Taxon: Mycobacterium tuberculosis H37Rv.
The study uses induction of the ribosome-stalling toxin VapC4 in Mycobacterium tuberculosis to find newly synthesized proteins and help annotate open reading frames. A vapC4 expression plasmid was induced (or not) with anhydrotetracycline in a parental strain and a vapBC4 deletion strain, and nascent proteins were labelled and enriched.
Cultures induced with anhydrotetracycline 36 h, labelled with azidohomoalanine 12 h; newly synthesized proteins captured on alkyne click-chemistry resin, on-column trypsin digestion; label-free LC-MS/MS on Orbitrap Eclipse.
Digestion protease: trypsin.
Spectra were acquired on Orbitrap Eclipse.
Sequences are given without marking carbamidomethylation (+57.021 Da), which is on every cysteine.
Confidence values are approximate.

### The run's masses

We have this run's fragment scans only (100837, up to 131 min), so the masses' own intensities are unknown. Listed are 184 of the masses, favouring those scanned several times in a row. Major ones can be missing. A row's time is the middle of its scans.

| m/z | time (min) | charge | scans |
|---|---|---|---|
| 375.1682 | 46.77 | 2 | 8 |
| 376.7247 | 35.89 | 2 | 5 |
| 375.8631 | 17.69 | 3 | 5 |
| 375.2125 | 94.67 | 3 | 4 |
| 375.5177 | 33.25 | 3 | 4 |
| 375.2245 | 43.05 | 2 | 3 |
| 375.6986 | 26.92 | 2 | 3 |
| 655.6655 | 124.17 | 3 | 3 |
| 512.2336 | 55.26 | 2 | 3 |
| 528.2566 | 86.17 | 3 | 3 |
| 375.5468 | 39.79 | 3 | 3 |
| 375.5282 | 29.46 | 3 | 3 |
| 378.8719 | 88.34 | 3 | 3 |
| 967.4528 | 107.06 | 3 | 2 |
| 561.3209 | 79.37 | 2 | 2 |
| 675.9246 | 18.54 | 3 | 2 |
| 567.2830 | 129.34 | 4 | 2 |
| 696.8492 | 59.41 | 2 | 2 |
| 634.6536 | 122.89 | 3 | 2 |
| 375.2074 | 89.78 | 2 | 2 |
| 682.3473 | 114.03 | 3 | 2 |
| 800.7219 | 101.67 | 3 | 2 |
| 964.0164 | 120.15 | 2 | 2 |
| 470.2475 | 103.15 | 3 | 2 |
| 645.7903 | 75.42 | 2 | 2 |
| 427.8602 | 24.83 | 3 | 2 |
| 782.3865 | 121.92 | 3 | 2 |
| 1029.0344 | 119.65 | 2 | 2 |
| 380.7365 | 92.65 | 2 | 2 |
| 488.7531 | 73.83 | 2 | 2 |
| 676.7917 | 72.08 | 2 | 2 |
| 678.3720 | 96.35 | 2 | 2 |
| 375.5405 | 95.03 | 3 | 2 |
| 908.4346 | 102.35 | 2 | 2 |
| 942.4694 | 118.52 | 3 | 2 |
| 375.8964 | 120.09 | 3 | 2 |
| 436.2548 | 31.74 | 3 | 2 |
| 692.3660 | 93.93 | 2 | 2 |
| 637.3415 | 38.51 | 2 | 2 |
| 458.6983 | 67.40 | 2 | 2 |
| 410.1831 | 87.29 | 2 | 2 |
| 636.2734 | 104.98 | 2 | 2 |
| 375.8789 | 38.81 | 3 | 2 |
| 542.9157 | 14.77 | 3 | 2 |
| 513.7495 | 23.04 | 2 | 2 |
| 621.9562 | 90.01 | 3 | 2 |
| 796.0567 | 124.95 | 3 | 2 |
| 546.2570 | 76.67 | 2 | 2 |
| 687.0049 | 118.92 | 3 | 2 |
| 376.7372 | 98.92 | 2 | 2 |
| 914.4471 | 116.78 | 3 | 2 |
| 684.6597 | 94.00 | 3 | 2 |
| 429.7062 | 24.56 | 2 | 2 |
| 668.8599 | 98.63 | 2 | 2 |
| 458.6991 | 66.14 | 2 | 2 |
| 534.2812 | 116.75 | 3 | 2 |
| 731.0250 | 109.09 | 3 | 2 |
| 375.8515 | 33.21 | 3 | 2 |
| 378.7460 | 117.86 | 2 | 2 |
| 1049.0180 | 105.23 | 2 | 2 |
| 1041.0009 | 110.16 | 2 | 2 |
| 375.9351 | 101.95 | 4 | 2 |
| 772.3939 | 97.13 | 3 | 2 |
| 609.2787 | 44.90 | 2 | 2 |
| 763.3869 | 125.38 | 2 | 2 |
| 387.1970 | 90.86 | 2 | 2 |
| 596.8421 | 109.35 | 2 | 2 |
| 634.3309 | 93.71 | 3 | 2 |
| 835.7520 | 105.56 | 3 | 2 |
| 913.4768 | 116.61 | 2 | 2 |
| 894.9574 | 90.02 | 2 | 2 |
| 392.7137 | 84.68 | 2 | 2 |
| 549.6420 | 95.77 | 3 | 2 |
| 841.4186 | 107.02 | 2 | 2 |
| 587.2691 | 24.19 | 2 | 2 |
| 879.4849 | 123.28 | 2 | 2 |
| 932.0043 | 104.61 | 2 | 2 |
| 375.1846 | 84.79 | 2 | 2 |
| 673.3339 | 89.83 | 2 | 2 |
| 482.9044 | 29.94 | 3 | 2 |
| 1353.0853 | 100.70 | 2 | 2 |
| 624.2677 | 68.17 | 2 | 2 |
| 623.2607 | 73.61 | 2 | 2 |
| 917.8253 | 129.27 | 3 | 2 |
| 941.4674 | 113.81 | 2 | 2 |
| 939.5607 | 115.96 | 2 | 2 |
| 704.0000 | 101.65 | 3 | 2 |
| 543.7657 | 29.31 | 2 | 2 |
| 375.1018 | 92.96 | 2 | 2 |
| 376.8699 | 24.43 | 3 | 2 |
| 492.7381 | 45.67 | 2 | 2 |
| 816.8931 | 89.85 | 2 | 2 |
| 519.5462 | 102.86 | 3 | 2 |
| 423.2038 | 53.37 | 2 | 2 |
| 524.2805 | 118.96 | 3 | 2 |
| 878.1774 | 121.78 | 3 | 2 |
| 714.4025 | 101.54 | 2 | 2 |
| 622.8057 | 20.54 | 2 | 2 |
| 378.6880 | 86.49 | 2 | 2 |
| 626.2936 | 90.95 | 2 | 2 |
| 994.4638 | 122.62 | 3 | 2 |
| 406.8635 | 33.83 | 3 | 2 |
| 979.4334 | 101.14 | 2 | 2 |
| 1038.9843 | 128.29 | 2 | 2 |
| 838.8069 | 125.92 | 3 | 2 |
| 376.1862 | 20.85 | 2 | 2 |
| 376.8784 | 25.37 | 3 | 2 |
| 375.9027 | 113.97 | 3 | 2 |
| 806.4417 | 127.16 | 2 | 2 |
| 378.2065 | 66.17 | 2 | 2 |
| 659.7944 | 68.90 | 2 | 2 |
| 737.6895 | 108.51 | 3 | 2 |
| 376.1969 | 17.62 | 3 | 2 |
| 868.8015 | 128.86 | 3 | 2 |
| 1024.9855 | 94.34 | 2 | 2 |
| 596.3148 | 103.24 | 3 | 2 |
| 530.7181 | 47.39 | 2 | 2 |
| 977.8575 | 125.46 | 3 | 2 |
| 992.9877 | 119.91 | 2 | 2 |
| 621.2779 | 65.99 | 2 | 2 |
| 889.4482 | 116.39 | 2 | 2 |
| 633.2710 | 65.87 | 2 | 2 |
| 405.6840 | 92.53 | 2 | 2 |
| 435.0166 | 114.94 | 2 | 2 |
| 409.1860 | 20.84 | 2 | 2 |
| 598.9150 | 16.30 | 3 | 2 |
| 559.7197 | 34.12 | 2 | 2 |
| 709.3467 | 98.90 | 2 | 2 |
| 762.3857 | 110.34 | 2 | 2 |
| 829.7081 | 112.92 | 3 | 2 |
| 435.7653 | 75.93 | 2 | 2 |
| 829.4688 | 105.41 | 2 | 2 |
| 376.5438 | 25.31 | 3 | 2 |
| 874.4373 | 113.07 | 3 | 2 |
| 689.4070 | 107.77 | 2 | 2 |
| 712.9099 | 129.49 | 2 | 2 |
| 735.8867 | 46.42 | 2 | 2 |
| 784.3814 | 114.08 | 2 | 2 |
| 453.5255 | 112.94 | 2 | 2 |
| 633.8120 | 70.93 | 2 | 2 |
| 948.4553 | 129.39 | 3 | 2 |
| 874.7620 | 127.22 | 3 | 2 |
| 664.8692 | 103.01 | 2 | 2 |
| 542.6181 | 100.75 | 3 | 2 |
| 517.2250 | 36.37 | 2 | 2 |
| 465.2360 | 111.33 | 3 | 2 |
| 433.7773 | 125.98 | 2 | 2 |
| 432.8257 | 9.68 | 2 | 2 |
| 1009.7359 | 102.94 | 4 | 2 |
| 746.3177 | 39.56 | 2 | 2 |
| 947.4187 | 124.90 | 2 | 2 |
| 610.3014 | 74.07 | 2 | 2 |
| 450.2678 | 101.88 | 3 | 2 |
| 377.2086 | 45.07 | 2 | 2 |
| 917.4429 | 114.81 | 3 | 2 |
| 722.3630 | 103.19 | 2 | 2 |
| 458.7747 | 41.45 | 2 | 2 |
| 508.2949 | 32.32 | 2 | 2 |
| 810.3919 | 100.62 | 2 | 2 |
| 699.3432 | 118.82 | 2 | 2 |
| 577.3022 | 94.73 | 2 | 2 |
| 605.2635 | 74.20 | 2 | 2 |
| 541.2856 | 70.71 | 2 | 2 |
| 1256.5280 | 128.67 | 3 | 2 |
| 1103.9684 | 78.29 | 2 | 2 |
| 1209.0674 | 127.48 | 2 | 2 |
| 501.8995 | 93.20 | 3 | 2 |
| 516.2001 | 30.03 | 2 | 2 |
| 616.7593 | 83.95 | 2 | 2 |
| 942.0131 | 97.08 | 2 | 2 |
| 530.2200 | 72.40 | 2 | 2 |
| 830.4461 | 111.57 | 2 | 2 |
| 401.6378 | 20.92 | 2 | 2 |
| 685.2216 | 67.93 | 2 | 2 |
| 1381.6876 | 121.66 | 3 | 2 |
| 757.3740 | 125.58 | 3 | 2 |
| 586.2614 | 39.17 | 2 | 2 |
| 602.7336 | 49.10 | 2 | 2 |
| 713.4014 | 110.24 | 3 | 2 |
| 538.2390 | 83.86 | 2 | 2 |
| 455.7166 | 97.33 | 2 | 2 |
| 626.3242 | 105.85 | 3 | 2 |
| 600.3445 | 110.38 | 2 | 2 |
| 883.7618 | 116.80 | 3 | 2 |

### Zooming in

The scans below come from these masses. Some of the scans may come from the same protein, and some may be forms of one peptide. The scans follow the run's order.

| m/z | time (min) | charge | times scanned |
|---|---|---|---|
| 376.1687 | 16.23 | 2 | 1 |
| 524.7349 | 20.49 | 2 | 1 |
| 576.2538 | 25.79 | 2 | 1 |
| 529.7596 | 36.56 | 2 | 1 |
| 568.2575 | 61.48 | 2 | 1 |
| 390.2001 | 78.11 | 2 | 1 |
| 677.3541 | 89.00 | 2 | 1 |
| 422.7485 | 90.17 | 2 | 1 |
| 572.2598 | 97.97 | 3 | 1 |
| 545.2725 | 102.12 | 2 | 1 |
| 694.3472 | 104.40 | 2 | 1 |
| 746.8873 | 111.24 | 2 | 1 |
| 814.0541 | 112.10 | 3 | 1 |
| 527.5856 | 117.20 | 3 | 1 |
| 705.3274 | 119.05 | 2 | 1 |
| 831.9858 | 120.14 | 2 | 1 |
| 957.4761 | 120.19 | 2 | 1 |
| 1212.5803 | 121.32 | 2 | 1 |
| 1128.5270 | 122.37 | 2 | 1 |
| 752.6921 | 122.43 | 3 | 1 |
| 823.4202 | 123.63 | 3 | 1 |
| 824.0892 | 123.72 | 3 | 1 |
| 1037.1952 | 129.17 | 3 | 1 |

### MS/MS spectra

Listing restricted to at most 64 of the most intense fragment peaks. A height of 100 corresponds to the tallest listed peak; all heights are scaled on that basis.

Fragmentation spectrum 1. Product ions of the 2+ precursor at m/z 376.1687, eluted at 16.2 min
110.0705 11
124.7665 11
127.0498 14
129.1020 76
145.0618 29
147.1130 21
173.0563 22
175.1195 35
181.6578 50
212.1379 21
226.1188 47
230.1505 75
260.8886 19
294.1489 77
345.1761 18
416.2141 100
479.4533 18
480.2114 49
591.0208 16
Best match: DGVADM[Oxidation]K
How sure: good
From: Methionine synthase (metH, O33259)
Assigned peaks:
416.2141	y4-CH4SO
294.1489	y2
129.1020	y1-H2O
230.1505	y2-CH4SO
480.2114	y4
145.0618	a2
173.0563	b2
147.1130	y1
345.1761	y3-CH4SO

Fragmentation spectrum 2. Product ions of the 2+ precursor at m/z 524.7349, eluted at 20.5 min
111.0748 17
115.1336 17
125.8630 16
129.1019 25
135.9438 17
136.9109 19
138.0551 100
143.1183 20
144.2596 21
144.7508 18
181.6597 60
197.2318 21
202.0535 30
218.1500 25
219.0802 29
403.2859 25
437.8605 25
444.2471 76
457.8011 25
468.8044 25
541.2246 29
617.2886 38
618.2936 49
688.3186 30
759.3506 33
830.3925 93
Best match: AM[Oxidation]AAEDPEAK
How sure: firm
From: Methionine synthase (metH, O33259)
Assigned peaks:
830.3925	y8
444.2471	y4
759.3506	y7
688.3186	y6
219.0802	b2
541.2246	b6-CH4SO
129.1019	y1-H2O
218.1500	y2

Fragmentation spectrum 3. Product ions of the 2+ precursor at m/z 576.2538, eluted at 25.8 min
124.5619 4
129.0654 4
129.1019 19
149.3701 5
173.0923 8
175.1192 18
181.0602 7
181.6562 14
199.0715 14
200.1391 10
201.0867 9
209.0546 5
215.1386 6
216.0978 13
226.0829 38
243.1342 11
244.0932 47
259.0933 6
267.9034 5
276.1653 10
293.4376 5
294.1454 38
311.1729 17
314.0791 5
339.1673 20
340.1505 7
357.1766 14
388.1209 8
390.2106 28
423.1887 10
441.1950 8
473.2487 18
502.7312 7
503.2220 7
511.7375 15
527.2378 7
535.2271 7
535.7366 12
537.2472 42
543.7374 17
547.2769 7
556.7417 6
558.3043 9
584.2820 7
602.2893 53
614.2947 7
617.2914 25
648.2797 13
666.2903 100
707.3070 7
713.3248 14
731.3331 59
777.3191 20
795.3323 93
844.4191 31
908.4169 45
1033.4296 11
Best match: ENLEEM[Oxidation]NTR
How sure: firm
From: Methionine synthase (metH, O33259)
Assigned peaks:
666.2903	y5
795.3323	y6
731.3331	y6-CH4SO
602.2893	y5-CH4SO
244.0932	b2
908.4169	y7
537.2472	y4
226.0829	b2-H2O
844.4191	y7-CH4SO
390.2106	y3
777.3191	y6-H2O
339.1673	b3-H2O
175.1192	y1
473.2487	y4-CH4SO
511.7375	y8++
357.1766	b3
648.2797	y5-H2O
216.0978	a2
243.1342	LE internal
276.1653	y2
340.1505	b3-NH3
502.7312	y8-H2O++
503.2220	y8-NH3++
215.1386	LE-CO internal
259.0933	EE internal

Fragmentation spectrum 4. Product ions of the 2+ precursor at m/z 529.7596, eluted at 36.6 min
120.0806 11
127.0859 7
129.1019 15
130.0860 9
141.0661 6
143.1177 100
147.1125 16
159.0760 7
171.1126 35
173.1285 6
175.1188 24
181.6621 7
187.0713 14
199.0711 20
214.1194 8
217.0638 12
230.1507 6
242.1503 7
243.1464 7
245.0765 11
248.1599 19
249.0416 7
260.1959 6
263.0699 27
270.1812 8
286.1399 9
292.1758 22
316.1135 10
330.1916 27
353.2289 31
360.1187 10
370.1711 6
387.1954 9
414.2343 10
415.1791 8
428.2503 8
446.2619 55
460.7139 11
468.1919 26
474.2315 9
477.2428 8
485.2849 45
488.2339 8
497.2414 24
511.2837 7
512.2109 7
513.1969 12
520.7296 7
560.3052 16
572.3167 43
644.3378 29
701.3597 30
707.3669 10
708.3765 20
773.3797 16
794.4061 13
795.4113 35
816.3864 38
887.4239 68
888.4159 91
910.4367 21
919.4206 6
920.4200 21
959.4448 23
Best match: VADELGSPDR
How sure: firm
From: Methionine synthase (metH, O33259)
Assigned peaks:
143.1177	a2
888.4159	y8
171.1126	b2
644.3378	y6
175.1188	y1
959.4448	y9
773.3797	y7
316.1135	ADE internal
387.1954	y3
474.2315	y4
286.1399	b3
415.1791	b4
370.1711	y3-NH3

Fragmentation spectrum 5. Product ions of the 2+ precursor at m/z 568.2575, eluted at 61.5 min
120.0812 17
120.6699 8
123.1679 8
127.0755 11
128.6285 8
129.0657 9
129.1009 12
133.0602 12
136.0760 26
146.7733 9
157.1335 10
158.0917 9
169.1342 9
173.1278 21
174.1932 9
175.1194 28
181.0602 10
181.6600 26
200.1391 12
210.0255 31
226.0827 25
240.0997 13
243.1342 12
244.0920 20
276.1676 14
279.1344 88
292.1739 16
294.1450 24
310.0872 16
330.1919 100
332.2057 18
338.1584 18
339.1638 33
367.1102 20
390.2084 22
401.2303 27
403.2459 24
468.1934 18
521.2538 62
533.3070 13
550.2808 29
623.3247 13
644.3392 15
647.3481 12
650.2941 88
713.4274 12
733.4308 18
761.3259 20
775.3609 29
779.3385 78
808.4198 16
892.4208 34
Against scan 3, the neutral mass is about 15.99 Da lighter. Recurring here: that scan's b2, y1, y2 and y3. Moved by the same mass: scan 3's y4 to 521.2538, y5 to 650.2941, y6 to 779.3385, y7 to 892.4208.
Best match: ENLEEMNTR
How sure: firm
From: Methionine synthase (metH, O33259)
Assigned peaks:
650.2941	y5
779.3385	y6
521.2538	y4
892.4208	y7
339.1638	b3-H2O
175.1194	y1
226.0827	b2-H2O
390.2084	y3
244.0920	b2
761.3259	y6-H2O
276.1676	y2
158.0917	y1-NH3

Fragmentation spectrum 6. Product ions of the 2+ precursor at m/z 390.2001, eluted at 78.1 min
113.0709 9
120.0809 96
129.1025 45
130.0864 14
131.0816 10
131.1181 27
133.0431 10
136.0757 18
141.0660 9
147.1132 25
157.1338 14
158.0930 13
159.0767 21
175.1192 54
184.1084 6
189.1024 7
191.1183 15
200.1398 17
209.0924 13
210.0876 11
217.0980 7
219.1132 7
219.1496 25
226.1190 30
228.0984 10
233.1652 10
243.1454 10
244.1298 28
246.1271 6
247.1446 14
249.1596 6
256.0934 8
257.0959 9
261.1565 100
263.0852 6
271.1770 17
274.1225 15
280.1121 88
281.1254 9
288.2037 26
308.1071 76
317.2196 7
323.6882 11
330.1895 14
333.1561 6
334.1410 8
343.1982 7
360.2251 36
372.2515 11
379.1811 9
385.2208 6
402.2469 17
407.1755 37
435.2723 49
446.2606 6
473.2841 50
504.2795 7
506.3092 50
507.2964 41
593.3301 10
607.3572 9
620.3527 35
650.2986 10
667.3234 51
Best match: DAFEGLK
How sure: good
From: Methionine synthase (metH, O33259)
Assigned peaks:
120.0809	imm F
129.1025	y1-H2O
147.1132	y1
159.0767	a2
130.0864	y1-NH3
593.3301	y5
334.1410	b3
317.2196	y3
446.2606	y4

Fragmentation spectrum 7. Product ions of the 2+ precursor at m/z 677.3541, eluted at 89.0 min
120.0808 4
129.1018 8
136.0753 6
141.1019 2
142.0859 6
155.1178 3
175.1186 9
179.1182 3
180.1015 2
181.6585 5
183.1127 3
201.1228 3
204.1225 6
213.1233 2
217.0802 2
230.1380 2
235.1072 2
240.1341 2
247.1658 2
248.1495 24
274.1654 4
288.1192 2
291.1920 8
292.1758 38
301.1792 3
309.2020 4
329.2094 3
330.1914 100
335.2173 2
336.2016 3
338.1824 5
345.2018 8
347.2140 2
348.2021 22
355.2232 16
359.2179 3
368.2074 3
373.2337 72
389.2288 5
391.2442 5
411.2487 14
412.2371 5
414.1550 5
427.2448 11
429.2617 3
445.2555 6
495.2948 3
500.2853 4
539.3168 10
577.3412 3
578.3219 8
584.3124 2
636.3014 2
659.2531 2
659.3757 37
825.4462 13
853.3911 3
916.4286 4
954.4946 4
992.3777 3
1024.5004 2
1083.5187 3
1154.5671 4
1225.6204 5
Best match: KAAEEPVEVPER
How sure: good
From: Methionine synthase (metH, O33259)
Assigned peaks:
825.4462	y7
175.1186	y1
1225.6204	y11
1154.5671	y10
954.4946	y8
500.2853	y4
183.1127	b2-NH3
1083.5187	y9

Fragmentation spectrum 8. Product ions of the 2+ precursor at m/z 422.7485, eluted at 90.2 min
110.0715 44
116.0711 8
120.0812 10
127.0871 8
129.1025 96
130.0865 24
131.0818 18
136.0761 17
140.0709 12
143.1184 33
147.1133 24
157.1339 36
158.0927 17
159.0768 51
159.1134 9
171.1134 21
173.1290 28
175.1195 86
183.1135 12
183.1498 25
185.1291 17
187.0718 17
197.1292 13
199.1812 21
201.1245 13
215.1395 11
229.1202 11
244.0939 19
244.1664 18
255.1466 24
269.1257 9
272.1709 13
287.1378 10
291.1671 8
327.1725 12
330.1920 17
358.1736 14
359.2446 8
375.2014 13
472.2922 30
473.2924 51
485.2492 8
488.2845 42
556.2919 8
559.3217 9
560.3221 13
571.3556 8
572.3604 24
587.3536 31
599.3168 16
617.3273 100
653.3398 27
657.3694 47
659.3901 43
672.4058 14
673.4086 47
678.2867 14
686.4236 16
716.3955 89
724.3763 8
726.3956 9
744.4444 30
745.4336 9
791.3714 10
Best match: KVEIAER
How sure: firm
From: Methionine synthase (metH, O33259)
Assigned peaks:
617.3273	y5
716.3955	y6
175.1195	y1
488.2845	y4
158.0927	y1-NH3
599.3168	y5-H2O
358.1736	y3-NH3
375.2014	y3
287.1378	y2-NH3

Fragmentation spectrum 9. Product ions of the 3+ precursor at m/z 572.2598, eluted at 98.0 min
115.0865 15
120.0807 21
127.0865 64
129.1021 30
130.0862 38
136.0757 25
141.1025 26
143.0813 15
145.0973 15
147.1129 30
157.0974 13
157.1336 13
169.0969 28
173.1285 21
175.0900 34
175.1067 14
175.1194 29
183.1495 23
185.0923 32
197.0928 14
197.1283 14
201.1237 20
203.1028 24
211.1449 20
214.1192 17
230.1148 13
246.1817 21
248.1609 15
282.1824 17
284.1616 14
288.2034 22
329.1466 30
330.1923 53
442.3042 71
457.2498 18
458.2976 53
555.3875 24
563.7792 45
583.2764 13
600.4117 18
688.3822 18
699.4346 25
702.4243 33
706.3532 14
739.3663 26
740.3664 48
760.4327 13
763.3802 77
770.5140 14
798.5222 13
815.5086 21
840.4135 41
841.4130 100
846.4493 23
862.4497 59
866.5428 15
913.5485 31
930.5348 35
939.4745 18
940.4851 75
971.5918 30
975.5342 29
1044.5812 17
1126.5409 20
Best match: AMAAEDPEAKEDYFK
How sure: tentative
From: Methionine synthase (metH, O33259), if the peptide is right
Assigned peaks:
563.7792	y9++
130.0862	y1-NH3
175.0900	a2
147.1129	y1
129.1021	y1-H2O
136.0757	imm Y
120.0807	imm F
1126.5409	y9
457.2498	y3
Likely co-fragmented peptide: VNDLM[Oxidation]LPVVK [z=2] - b2 214.1192, y2 246.1817, b3 329.1466, y4 442.3042, y5 555.3875, y6 702.4243, y7 815.5086, y8 930.5348, y9 1044.5812

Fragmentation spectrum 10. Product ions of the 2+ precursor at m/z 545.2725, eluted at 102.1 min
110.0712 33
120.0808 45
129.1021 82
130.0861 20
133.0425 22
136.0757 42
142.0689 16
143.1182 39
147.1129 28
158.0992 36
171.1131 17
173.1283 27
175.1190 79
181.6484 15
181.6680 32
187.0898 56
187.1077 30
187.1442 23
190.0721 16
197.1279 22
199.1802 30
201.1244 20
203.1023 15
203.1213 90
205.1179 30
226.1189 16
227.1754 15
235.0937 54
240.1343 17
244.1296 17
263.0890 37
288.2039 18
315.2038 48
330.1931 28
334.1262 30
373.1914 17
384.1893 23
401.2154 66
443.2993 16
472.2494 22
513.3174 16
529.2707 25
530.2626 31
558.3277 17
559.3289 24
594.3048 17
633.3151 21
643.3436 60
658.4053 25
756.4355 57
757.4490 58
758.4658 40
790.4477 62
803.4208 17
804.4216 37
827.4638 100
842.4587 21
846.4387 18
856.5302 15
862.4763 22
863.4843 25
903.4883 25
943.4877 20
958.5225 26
Best match: MMALLEPER
How sure: good
From: Methionine synthase (metH, O33259)
Assigned peaks:
827.4638	y7
175.1190	y1
401.2154	y3
643.3436	y5
235.0937	a2
263.0890	b2
530.2626	y4
334.1262	b3
384.1893	y3-NH3

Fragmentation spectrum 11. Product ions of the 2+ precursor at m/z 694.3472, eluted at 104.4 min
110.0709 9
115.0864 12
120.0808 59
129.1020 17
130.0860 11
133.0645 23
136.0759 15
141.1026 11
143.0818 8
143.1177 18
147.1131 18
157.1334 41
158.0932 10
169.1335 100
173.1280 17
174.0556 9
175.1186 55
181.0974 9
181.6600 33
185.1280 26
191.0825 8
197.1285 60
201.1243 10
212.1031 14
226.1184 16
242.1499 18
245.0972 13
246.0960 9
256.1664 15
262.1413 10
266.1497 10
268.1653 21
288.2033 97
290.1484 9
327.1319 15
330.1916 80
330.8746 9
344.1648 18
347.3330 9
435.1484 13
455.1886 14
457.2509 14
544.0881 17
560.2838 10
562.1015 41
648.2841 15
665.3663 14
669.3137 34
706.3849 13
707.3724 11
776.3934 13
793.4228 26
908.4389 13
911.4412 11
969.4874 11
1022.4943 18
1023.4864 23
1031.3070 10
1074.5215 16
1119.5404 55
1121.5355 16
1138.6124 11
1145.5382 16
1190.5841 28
Best match: AAVAYLEPHMER picked at isotope +1
How sure: fair
From: Methionine synthase (metH, O33259), if the peptide is right
Assigned peaks:
175.1186	y1
669.3137	y5
242.1499	b3
1145.5382	y9
136.0759	imm Y
115.0864	a2
911.4412	y7
158.0932	y1-NH3
110.0709	imm H
143.0818	b2

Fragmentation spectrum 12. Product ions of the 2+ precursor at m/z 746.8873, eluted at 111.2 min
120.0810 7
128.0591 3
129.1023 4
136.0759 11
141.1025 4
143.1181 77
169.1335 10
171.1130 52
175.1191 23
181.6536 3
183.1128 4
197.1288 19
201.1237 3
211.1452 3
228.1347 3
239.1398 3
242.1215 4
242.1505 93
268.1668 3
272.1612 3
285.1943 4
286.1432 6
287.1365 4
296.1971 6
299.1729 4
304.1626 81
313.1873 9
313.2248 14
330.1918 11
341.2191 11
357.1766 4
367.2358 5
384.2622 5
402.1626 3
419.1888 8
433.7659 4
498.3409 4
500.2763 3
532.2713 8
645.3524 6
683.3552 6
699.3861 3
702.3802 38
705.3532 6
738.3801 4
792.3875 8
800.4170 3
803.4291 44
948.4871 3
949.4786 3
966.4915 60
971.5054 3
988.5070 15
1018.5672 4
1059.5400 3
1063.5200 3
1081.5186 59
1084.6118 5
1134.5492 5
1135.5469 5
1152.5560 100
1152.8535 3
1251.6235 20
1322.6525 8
Best match: GLAVADYTGLLDER
How sure: firm
From: Methionine synthase (metH, O33259)
Assigned peaks:
1152.5560	y10
242.1505	b3
304.1626	y2
143.1181	a2
966.4915	y8
1081.5186	y9
171.1130	b2
803.4291	y7
702.3802	y6
175.1191	y1
1251.6235	y11
313.2248	a4
341.2191	b4
136.0759	imm Y
532.2713	y4
1322.6525	y12
419.1888	y3
645.3524	y5
1135.5469	y10-H2O isotope
1134.5492	y10-H2O
357.1766	AVAD internal
287.1365	y2-NH3
738.3801	prec-NH3++
272.1612	TGL internal
948.4871	y8-H2O
402.1626	y3-NH3

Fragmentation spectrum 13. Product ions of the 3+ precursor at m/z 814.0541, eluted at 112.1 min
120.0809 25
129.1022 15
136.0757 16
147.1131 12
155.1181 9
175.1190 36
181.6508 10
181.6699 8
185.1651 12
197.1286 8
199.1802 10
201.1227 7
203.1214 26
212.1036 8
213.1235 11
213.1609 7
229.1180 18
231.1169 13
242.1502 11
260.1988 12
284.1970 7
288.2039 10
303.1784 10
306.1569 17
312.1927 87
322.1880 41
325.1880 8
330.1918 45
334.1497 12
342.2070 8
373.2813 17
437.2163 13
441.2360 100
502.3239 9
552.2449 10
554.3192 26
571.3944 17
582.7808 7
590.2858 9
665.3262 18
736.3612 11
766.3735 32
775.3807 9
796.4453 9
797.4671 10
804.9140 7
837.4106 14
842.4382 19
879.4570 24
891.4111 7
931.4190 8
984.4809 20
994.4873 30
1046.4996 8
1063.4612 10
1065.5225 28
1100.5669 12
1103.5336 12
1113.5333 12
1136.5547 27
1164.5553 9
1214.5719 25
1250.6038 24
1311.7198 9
Best match: VMVGDGAM[Oxidation]GTQLQAADLTLDDFR
How sure: firm
From: Methionine synthase (metH, O33259)
Assigned peaks:
322.1880	y2
175.1190	y1
766.3735	y6
994.4873	y8
1065.5225	y9
1136.5547	y10
203.1214	a2
120.0809	imm F
879.4570	y7
665.3262	y5
437.2163	y3
231.1169	b2
1063.4612	b11
552.2449	y4

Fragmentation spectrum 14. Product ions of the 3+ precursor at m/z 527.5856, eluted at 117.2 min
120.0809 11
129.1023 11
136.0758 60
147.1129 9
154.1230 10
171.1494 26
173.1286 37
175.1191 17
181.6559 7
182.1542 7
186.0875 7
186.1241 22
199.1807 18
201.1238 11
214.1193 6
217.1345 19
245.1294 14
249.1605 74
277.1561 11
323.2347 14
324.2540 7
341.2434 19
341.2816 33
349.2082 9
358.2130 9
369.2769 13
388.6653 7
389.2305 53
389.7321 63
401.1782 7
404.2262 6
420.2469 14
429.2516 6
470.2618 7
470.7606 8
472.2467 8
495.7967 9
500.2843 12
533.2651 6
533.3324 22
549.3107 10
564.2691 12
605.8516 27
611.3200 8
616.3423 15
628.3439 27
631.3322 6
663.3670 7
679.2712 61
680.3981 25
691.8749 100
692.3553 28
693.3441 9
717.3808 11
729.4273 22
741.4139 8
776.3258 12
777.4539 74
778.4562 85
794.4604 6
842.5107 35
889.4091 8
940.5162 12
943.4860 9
Best match: REDYDPLQELM[Oxidation]R
How sure: good
From: Methionine synthase (metH, O33259)
Assigned peaks:
679.2712	b5
136.0758	imm Y
628.3439	y5-CH4SO
175.1191	y1
776.3258	b6
500.2843	y4-CH4SO
889.4091	b7
401.1782	b3
388.6653	b6++
Likely co-fragmented peptide: YLPFLATTK [z=2] - y1 147.1129, b2 277.1561, y3 349.2082, y4 420.2469, y5 533.3324, y6 680.3981, y7 777.4539

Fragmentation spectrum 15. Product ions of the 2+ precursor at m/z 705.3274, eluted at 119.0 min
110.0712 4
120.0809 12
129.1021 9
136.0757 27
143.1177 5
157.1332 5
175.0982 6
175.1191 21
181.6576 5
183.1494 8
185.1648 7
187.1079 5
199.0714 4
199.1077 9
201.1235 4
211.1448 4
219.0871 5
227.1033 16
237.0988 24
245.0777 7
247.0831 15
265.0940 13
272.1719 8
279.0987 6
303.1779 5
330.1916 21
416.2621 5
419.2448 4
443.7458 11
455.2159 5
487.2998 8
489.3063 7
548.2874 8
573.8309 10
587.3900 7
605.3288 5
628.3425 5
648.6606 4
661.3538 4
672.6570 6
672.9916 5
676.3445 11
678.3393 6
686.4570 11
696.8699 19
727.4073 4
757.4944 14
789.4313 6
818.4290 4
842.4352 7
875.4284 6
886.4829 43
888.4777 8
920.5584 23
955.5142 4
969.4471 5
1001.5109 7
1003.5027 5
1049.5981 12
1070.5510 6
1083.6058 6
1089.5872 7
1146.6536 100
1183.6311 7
Best match: EDYDPLQELMR picked at isotope +1
How sure: firm
From: Methionine synthase (metH, O33259)
Assigned peaks:
886.4829	y7
136.0757	imm Y
175.1191	y1
676.3445	y5
443.7458	y7++
548.2874	y4
1001.5109	y8
245.0777	b2
789.4313	y6
419.2448	y3

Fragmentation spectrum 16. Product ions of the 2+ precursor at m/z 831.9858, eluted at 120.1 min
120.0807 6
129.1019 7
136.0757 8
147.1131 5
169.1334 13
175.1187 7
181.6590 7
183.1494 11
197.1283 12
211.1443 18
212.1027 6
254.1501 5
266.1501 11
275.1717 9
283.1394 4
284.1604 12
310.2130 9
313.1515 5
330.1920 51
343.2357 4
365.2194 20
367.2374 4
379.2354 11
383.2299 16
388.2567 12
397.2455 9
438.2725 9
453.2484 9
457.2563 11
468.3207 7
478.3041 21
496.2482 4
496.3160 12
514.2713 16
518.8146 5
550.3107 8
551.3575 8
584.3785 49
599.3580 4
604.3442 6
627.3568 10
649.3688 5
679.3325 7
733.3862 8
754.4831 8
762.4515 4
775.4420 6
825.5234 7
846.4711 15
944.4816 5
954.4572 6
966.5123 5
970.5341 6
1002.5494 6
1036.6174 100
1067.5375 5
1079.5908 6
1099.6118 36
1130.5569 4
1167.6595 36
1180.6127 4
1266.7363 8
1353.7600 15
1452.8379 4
Best match: IPVSVMPNAGLPVLGAK
How sure: firm
From: Methionine synthase (metH, O33259)
Assigned peaks:
1036.6174	y11
584.3785	y6
1167.6595	y12
478.3041	b5-H2O
211.1443	b2
383.2299	PVSV internal
514.2713	PVSVM internal
1353.7600	y14
169.1334	PV-CO internal
284.1604	PVS internal
197.1283	PV internal
496.3160	b5
388.2567	y4
183.1494	a2
379.2354	b4-H2O
266.1501	PVS-H2O internal
627.3568	b6
310.2130	b3
397.2455	b4
453.2484	PNAGL internal
438.2725	PVLGA internal
275.1717	y3
754.4831	y8
1266.7363	y13
468.3207	a5
825.5234	y9
129.1019	y1-H2O
775.4420	y16++
1079.5908	b11
212.1027	PN internal
518.8146	y11++
147.1131	y1
966.5123	b10
1452.8379	y15
599.3580	a6
367.2374	GLPV internal
283.1394	PNA internal
Likely co-fragmented peptide: SGPAPQSLSELLSQPGVIETSQLR [z=3] - y1 175.1187, b4 313.1515, y5 604.3442, y6 733.3862, y7 846.4711, b10 954.4572, b11 1067.5375, y10 1099.6118

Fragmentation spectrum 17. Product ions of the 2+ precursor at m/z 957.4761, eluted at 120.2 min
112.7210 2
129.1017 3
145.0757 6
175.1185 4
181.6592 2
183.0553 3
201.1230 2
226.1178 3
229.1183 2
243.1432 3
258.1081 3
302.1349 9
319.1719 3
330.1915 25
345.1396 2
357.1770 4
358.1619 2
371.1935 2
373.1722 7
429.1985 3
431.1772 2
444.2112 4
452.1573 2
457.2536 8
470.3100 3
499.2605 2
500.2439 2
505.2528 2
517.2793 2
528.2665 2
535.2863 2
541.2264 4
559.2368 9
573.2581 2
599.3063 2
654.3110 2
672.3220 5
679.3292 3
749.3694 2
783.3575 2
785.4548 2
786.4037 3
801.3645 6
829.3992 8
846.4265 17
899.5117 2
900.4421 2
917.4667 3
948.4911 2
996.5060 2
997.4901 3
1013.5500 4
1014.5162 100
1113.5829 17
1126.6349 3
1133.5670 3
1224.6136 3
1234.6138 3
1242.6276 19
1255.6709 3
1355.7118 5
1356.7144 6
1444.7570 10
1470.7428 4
Best match: SDVAADIEVPAPPFWGSR
How sure: firm
From: Methionine synthase (metH, O33259)
Assigned peaks:
1014.5162	y9
1242.6276	y11
1113.5829	y10
846.4265	y7
302.1349	b3
559.2368	b6
829.3992	y7-NH3
373.1722	b4
801.3645	b8
1356.7144	y12 isotope
672.3220	b7
1355.7118	y12
444.2112	b5
541.2264	b6-H2O
175.1185	y1
1470.7428	y13
357.1770	DVAA internal
319.1719	y3
917.4667	y8
997.4901	b10
429.1985	ADIE internal
1224.6136	y11-H2O
258.1081	AAD internal
900.4421	b9
505.2528	y4
783.3575	b8-H2O
371.1935	AADI internal
201.1230	DI-CO internal
654.3110	b7-H2O
749.3694	y6
358.1619	DIE internal
229.1183	DI internal
996.5060	y9-H2O

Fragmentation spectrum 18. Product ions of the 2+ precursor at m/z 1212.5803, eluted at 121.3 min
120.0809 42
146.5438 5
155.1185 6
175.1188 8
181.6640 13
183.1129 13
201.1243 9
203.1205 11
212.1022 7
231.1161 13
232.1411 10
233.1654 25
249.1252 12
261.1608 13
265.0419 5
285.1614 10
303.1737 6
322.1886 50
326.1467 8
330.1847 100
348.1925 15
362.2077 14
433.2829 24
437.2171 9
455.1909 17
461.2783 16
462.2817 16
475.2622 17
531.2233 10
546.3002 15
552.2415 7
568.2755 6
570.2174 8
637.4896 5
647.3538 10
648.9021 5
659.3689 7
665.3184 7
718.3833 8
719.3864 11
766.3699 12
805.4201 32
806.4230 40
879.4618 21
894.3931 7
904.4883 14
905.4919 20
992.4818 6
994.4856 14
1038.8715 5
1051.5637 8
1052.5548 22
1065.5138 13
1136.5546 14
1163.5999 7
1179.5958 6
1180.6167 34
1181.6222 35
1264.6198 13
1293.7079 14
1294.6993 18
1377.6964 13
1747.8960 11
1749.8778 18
Compared with scan 13, the neutral mass is about 15.99 Da lighter. Shared peaks include scan 13's y3, y4, y5, y6, y7, y8, y9 and y10.
Best match: VMVGDGAMGTQLQAADLTLDDFR
How sure: firm
From: Methionine synthase (metH, O33259)
Assigned peaks:
330.1847	b3
322.1886	y2
120.0809	imm F
879.4618	y7
994.4856	y8
1136.5546	y10
1264.6198	y11
1065.5138	y9
1377.6964	y12
231.1161	b2
766.3699	y6
203.1205	a2
437.2171	y3
175.1188	y1
665.3184	y5
552.2415	y4
Likely co-fragmented peptide: VTFIVDPNNEIQFVSATAGSVGR [z=2] - b2 201.1243, y2 232.1411, b3 348.1925, b4 461.2783, y5 475.2622, y6 546.3002, y8 718.3833, y9 805.4201, y10 904.4883

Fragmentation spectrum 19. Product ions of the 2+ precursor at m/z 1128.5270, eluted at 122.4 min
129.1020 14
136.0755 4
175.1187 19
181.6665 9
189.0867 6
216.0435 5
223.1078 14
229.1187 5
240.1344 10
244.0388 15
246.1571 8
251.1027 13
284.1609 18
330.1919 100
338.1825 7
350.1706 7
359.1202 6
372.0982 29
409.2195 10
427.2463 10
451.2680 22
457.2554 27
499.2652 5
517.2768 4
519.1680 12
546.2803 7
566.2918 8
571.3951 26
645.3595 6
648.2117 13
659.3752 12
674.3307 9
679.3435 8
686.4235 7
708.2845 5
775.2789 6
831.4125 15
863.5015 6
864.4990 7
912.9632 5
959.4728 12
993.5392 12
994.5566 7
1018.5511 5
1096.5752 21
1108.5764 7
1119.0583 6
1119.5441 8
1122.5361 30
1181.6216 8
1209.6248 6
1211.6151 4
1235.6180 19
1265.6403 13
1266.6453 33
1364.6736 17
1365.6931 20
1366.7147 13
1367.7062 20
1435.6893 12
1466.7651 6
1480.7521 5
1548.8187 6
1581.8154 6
Best match: SYVENDLAEIYQGEVHYAR
How sure: good
From: Methionine synthase (metH, O33259)
Assigned peaks:
1122.5361	y9
1235.6180	y10
175.1187	y1
1364.6736	y11
831.4125	y7
223.1078	a2
251.1027	b2
959.4728	y8
1435.6893	y12
409.2195	y3
246.1571	y2
546.2803	y4
350.1706	b3
359.1202	END internal
708.2845	b6
136.0755	imm Y
Likely co-fragmented peptide: STLEKDNTVGTDEALLDIYR [z=2] - b2 189.0867, y2 338.1825, y3 451.2680, y4 566.2918, y7 863.5015, y11 1265.6403

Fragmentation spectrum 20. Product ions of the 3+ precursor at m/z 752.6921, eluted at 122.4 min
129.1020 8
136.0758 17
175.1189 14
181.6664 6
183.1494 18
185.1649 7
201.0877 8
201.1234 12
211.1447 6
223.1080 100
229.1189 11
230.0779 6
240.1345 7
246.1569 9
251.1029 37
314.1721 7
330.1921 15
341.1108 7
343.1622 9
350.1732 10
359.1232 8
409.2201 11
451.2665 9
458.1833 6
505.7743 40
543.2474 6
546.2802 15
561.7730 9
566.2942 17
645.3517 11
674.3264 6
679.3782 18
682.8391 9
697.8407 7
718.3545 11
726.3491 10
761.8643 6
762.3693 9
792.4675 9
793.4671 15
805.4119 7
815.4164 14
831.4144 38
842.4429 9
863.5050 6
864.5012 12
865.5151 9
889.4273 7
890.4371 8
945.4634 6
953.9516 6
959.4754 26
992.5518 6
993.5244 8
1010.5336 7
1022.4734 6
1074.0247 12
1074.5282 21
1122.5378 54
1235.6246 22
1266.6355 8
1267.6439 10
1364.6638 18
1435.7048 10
Same neutral mass as scan 19, at another charge and at about the same time. Shared peaks include scan 19's y3, y4, y7, y8, y9, y10, y11 and y12.
Best match: SYVENDLAEIYQGEVHYAR
How sure: firm
From: Methionine synthase (metH, O33259)
Assigned peaks:
223.1080	a2
1122.5378	y9
831.4144	y7
251.1029	b2
959.4754	y8
1235.6246	y10
1364.6638	y11
136.0758	imm Y
546.2802	y4
175.1189	y1
201.1234	VE-CO internal
229.1189	VE internal
409.2201	y3
645.3517	y5
718.3545	y12++
350.1732	b3
1435.7048	y12
343.1622	VEN internal
561.7730	y9++
682.8391	y11++
246.1569	y2
359.1232	END internal
201.0877	AE internal
889.4273	y15++
341.1108	END-H2O internal
314.1721	LAE internal
674.3264	y11-NH3++
230.0779	ND internal
953.9516	y16++
Likely co-fragmented peptide: STLEKDNTVGTDEALLDIYR [z=3] - y3 451.2665, y4 566.2942, y5 679.3782, y6 792.4675, y7 863.5050, y8 992.5518

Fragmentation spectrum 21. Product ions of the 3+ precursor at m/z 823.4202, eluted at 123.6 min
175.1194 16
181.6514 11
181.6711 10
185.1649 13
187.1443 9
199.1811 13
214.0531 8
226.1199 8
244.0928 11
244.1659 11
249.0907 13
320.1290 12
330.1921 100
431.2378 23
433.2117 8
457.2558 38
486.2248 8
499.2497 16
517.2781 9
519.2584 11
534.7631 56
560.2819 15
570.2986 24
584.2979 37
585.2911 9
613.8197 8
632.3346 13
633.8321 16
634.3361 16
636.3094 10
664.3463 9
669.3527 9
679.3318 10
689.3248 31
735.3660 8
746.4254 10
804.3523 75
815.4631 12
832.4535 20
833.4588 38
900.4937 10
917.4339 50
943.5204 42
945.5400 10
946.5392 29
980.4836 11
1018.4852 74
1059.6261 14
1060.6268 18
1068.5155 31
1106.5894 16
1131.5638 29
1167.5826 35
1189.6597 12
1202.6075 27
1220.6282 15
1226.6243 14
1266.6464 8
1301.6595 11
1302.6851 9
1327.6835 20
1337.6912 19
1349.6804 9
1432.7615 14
Best match: TM[Oxidation]ALVAEHGAAVVALTIDEEGQAR
How sure: firm
From: Methionine synthase (metH, O33259)
Assigned peaks:
804.3523	y7
1018.4852	y9
534.7631	b11++
917.4339	y8
584.2979	b12++
1167.5826	b12
1068.5155	b11
689.3248	y6
1131.5638	y10
1202.6075	y11
431.2378	y4
1337.6912	b14
499.2497	b10++
634.3361	b13++ isotope
175.1194	y1
633.8321	b13++
560.2819	y5
1432.7615	b15-H2O
249.0907	b2
320.1290	b3
669.3527	b14++
1266.6464	b13
433.2117	b4
Likely co-fragmented peptide: IVNEELISILGGETR [z=2] - b5 585.2911, y6 632.3346, y8 832.4535, y9 945.5400

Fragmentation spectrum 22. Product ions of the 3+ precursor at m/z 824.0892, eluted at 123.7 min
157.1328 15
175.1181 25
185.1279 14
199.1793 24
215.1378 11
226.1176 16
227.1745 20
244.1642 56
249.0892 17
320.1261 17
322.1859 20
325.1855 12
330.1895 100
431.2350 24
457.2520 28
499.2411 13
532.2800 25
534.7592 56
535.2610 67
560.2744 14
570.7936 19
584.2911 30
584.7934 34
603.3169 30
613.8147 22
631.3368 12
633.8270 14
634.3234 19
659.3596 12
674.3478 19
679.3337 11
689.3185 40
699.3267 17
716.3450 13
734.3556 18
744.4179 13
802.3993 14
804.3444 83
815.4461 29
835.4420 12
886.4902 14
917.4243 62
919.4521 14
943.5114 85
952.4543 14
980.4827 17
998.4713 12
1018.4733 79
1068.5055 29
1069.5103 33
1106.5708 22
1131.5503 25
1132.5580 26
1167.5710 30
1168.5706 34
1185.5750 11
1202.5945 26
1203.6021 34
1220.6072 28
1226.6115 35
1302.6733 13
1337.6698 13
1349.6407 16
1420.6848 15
Best match: TM[Oxidation]ALVAEHGAAVVALTIDEEGQAR picked at isotope +2
How sure: firm
From: Methionine synthase (metH, O33259)
Assigned peaks:
804.3444	y7
1018.4733	y9
535.2610	b11++ isotope
917.4243	y8
534.7592	b11++
689.3185	y6
1168.5706	b12 isotope
1203.6021	y11 isotope
584.7934	b12++ isotope
1069.5103	b11 isotope
584.2911	b12++
1167.5710	b12
603.3169	b6
1068.5055	b11
1202.5945	y11
1132.5580	y10 isotope
175.1181	y1
1131.5503	y10
532.2800	b5
431.2350	y4
634.3234	b13++ isotope
320.1261	b3
249.0892	b2
633.8270	b13++
560.2744	y5
499.2411	b10++
1337.6698	b14
1185.5750	y11-NH3

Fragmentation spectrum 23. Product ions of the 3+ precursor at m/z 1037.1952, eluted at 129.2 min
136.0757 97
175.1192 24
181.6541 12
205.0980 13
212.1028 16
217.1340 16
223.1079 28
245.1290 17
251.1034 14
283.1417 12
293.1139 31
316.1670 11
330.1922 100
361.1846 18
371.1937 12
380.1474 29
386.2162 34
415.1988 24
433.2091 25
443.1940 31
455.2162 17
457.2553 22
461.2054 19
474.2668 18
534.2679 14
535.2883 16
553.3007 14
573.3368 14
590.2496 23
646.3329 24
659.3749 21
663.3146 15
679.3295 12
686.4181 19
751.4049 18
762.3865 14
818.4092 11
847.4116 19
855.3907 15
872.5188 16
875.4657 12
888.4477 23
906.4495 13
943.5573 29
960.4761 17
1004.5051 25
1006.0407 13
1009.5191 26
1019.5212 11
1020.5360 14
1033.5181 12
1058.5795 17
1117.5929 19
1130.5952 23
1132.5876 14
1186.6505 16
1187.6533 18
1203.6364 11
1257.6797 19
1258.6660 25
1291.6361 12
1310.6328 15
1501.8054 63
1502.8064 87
Best match: [Gln->pyro-Glu]-QVSYEPSVSSLYTAIPFAQDASVLVIGER
How sure: good
From: Methionine synthase (metH, O33259)
Assigned peaks:
136.0757	imm Y
1502.8064	y14 isotope
1501.8054	y14
443.1940	b4-H2O
943.5573	y9
380.1474	SYE internal
433.2091	a4
175.1192	y1
590.2496	b5
1257.6797	y12
461.2054	b4
686.4181	y6
361.1846	y3
474.2668	y4
751.4049	y14++
1187.6533	y11 isotope
1058.5795	y10
1186.6505	y11
872.5188	y8
855.3907	b8-H2O
573.3368	y5
371.1937	PSVS internal
316.1670	PFA internal
1203.6364	y23-NH3++
Likely co-fragmented peptide: ADAVDDEELLELVEMEVR [z=2] - y4 534.2679, y5 663.3146, y6 762.3865, y7 875.4657, y8 1004.5051, y9 1117.5929

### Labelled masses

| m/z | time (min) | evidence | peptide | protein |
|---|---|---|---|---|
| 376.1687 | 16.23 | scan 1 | DGVADM[Oxidation]K | metH |
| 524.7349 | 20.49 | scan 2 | AM[Oxidation]AAEDPEAK | metH |
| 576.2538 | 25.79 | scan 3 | ENLEEM[Oxidation]NTR | metH |
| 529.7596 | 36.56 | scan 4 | VADELGSPDR | metH |
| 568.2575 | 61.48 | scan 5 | ENLEEMNTR | metH |
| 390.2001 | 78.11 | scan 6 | DAFEGLK | metH |
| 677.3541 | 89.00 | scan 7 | KAAEEPVEVPER | metH |
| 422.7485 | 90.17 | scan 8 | KVEIAER | metH |
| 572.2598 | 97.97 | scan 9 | AMAAEDPEAKEDYFK (uncertain) | metH, if the peptide is right |
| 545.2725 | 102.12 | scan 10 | MMALLEPER | metH |
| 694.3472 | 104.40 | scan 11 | AAVAYLEPHMER picked at isotope +1 (uncertain) | metH, if the peptide is right |
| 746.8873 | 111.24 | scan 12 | GLAVADYTGLLDER | metH |
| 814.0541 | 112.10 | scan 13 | VMVGDGAM[Oxidation]GTQLQAADLTLDDFR | metH |
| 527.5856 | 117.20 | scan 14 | REDYDPLQELM[Oxidation]R | metH |
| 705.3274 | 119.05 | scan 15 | EDYDPLQELMR picked at isotope +1 | metH |
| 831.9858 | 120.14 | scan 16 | IPVSVMPNAGLPVLGAK | metH |
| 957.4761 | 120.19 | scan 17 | SDVAADIEVPAPPFWGSR | metH |
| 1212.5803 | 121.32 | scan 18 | VMVGDGAMGTQLQAADLTLDDFR | metH |
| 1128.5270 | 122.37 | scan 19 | SYVENDLAEIYQGEVHYAR | metH |
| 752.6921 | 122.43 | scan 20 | SYVENDLAEIYQGEVHYAR | metH |
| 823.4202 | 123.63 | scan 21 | TM[Oxidation]ALVAEHGAAVVALTIDEEGQAR | metH |
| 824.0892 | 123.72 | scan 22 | TM[Oxidation]ALVAEHGAAVVALTIDEEGQAR picked at isotope +2 | metH |
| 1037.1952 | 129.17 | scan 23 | [Gln->pyro-Glu]-QVSYEPSVSSLYTAIPFAQDASVLVIGER | metH |

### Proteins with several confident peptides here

- Scans 1, 2, 3, 4, 5, 6, 7, 8, 10, 12, 13, 14, 15, 16, 17, 18, 19, 20, 21, 22 and 23: 17 peptides of Methionine synthase (metH, O33259). These scans cover residues 21-43, 110-119, 251-267, 321-349, 395-401, 456-479, 484-490, 610-621, 799-807, 825-850, 896-925, 929-942, 1114-1123 and 1152-1160 of its 1192 residues. Scans 9 and 11 may belong here too.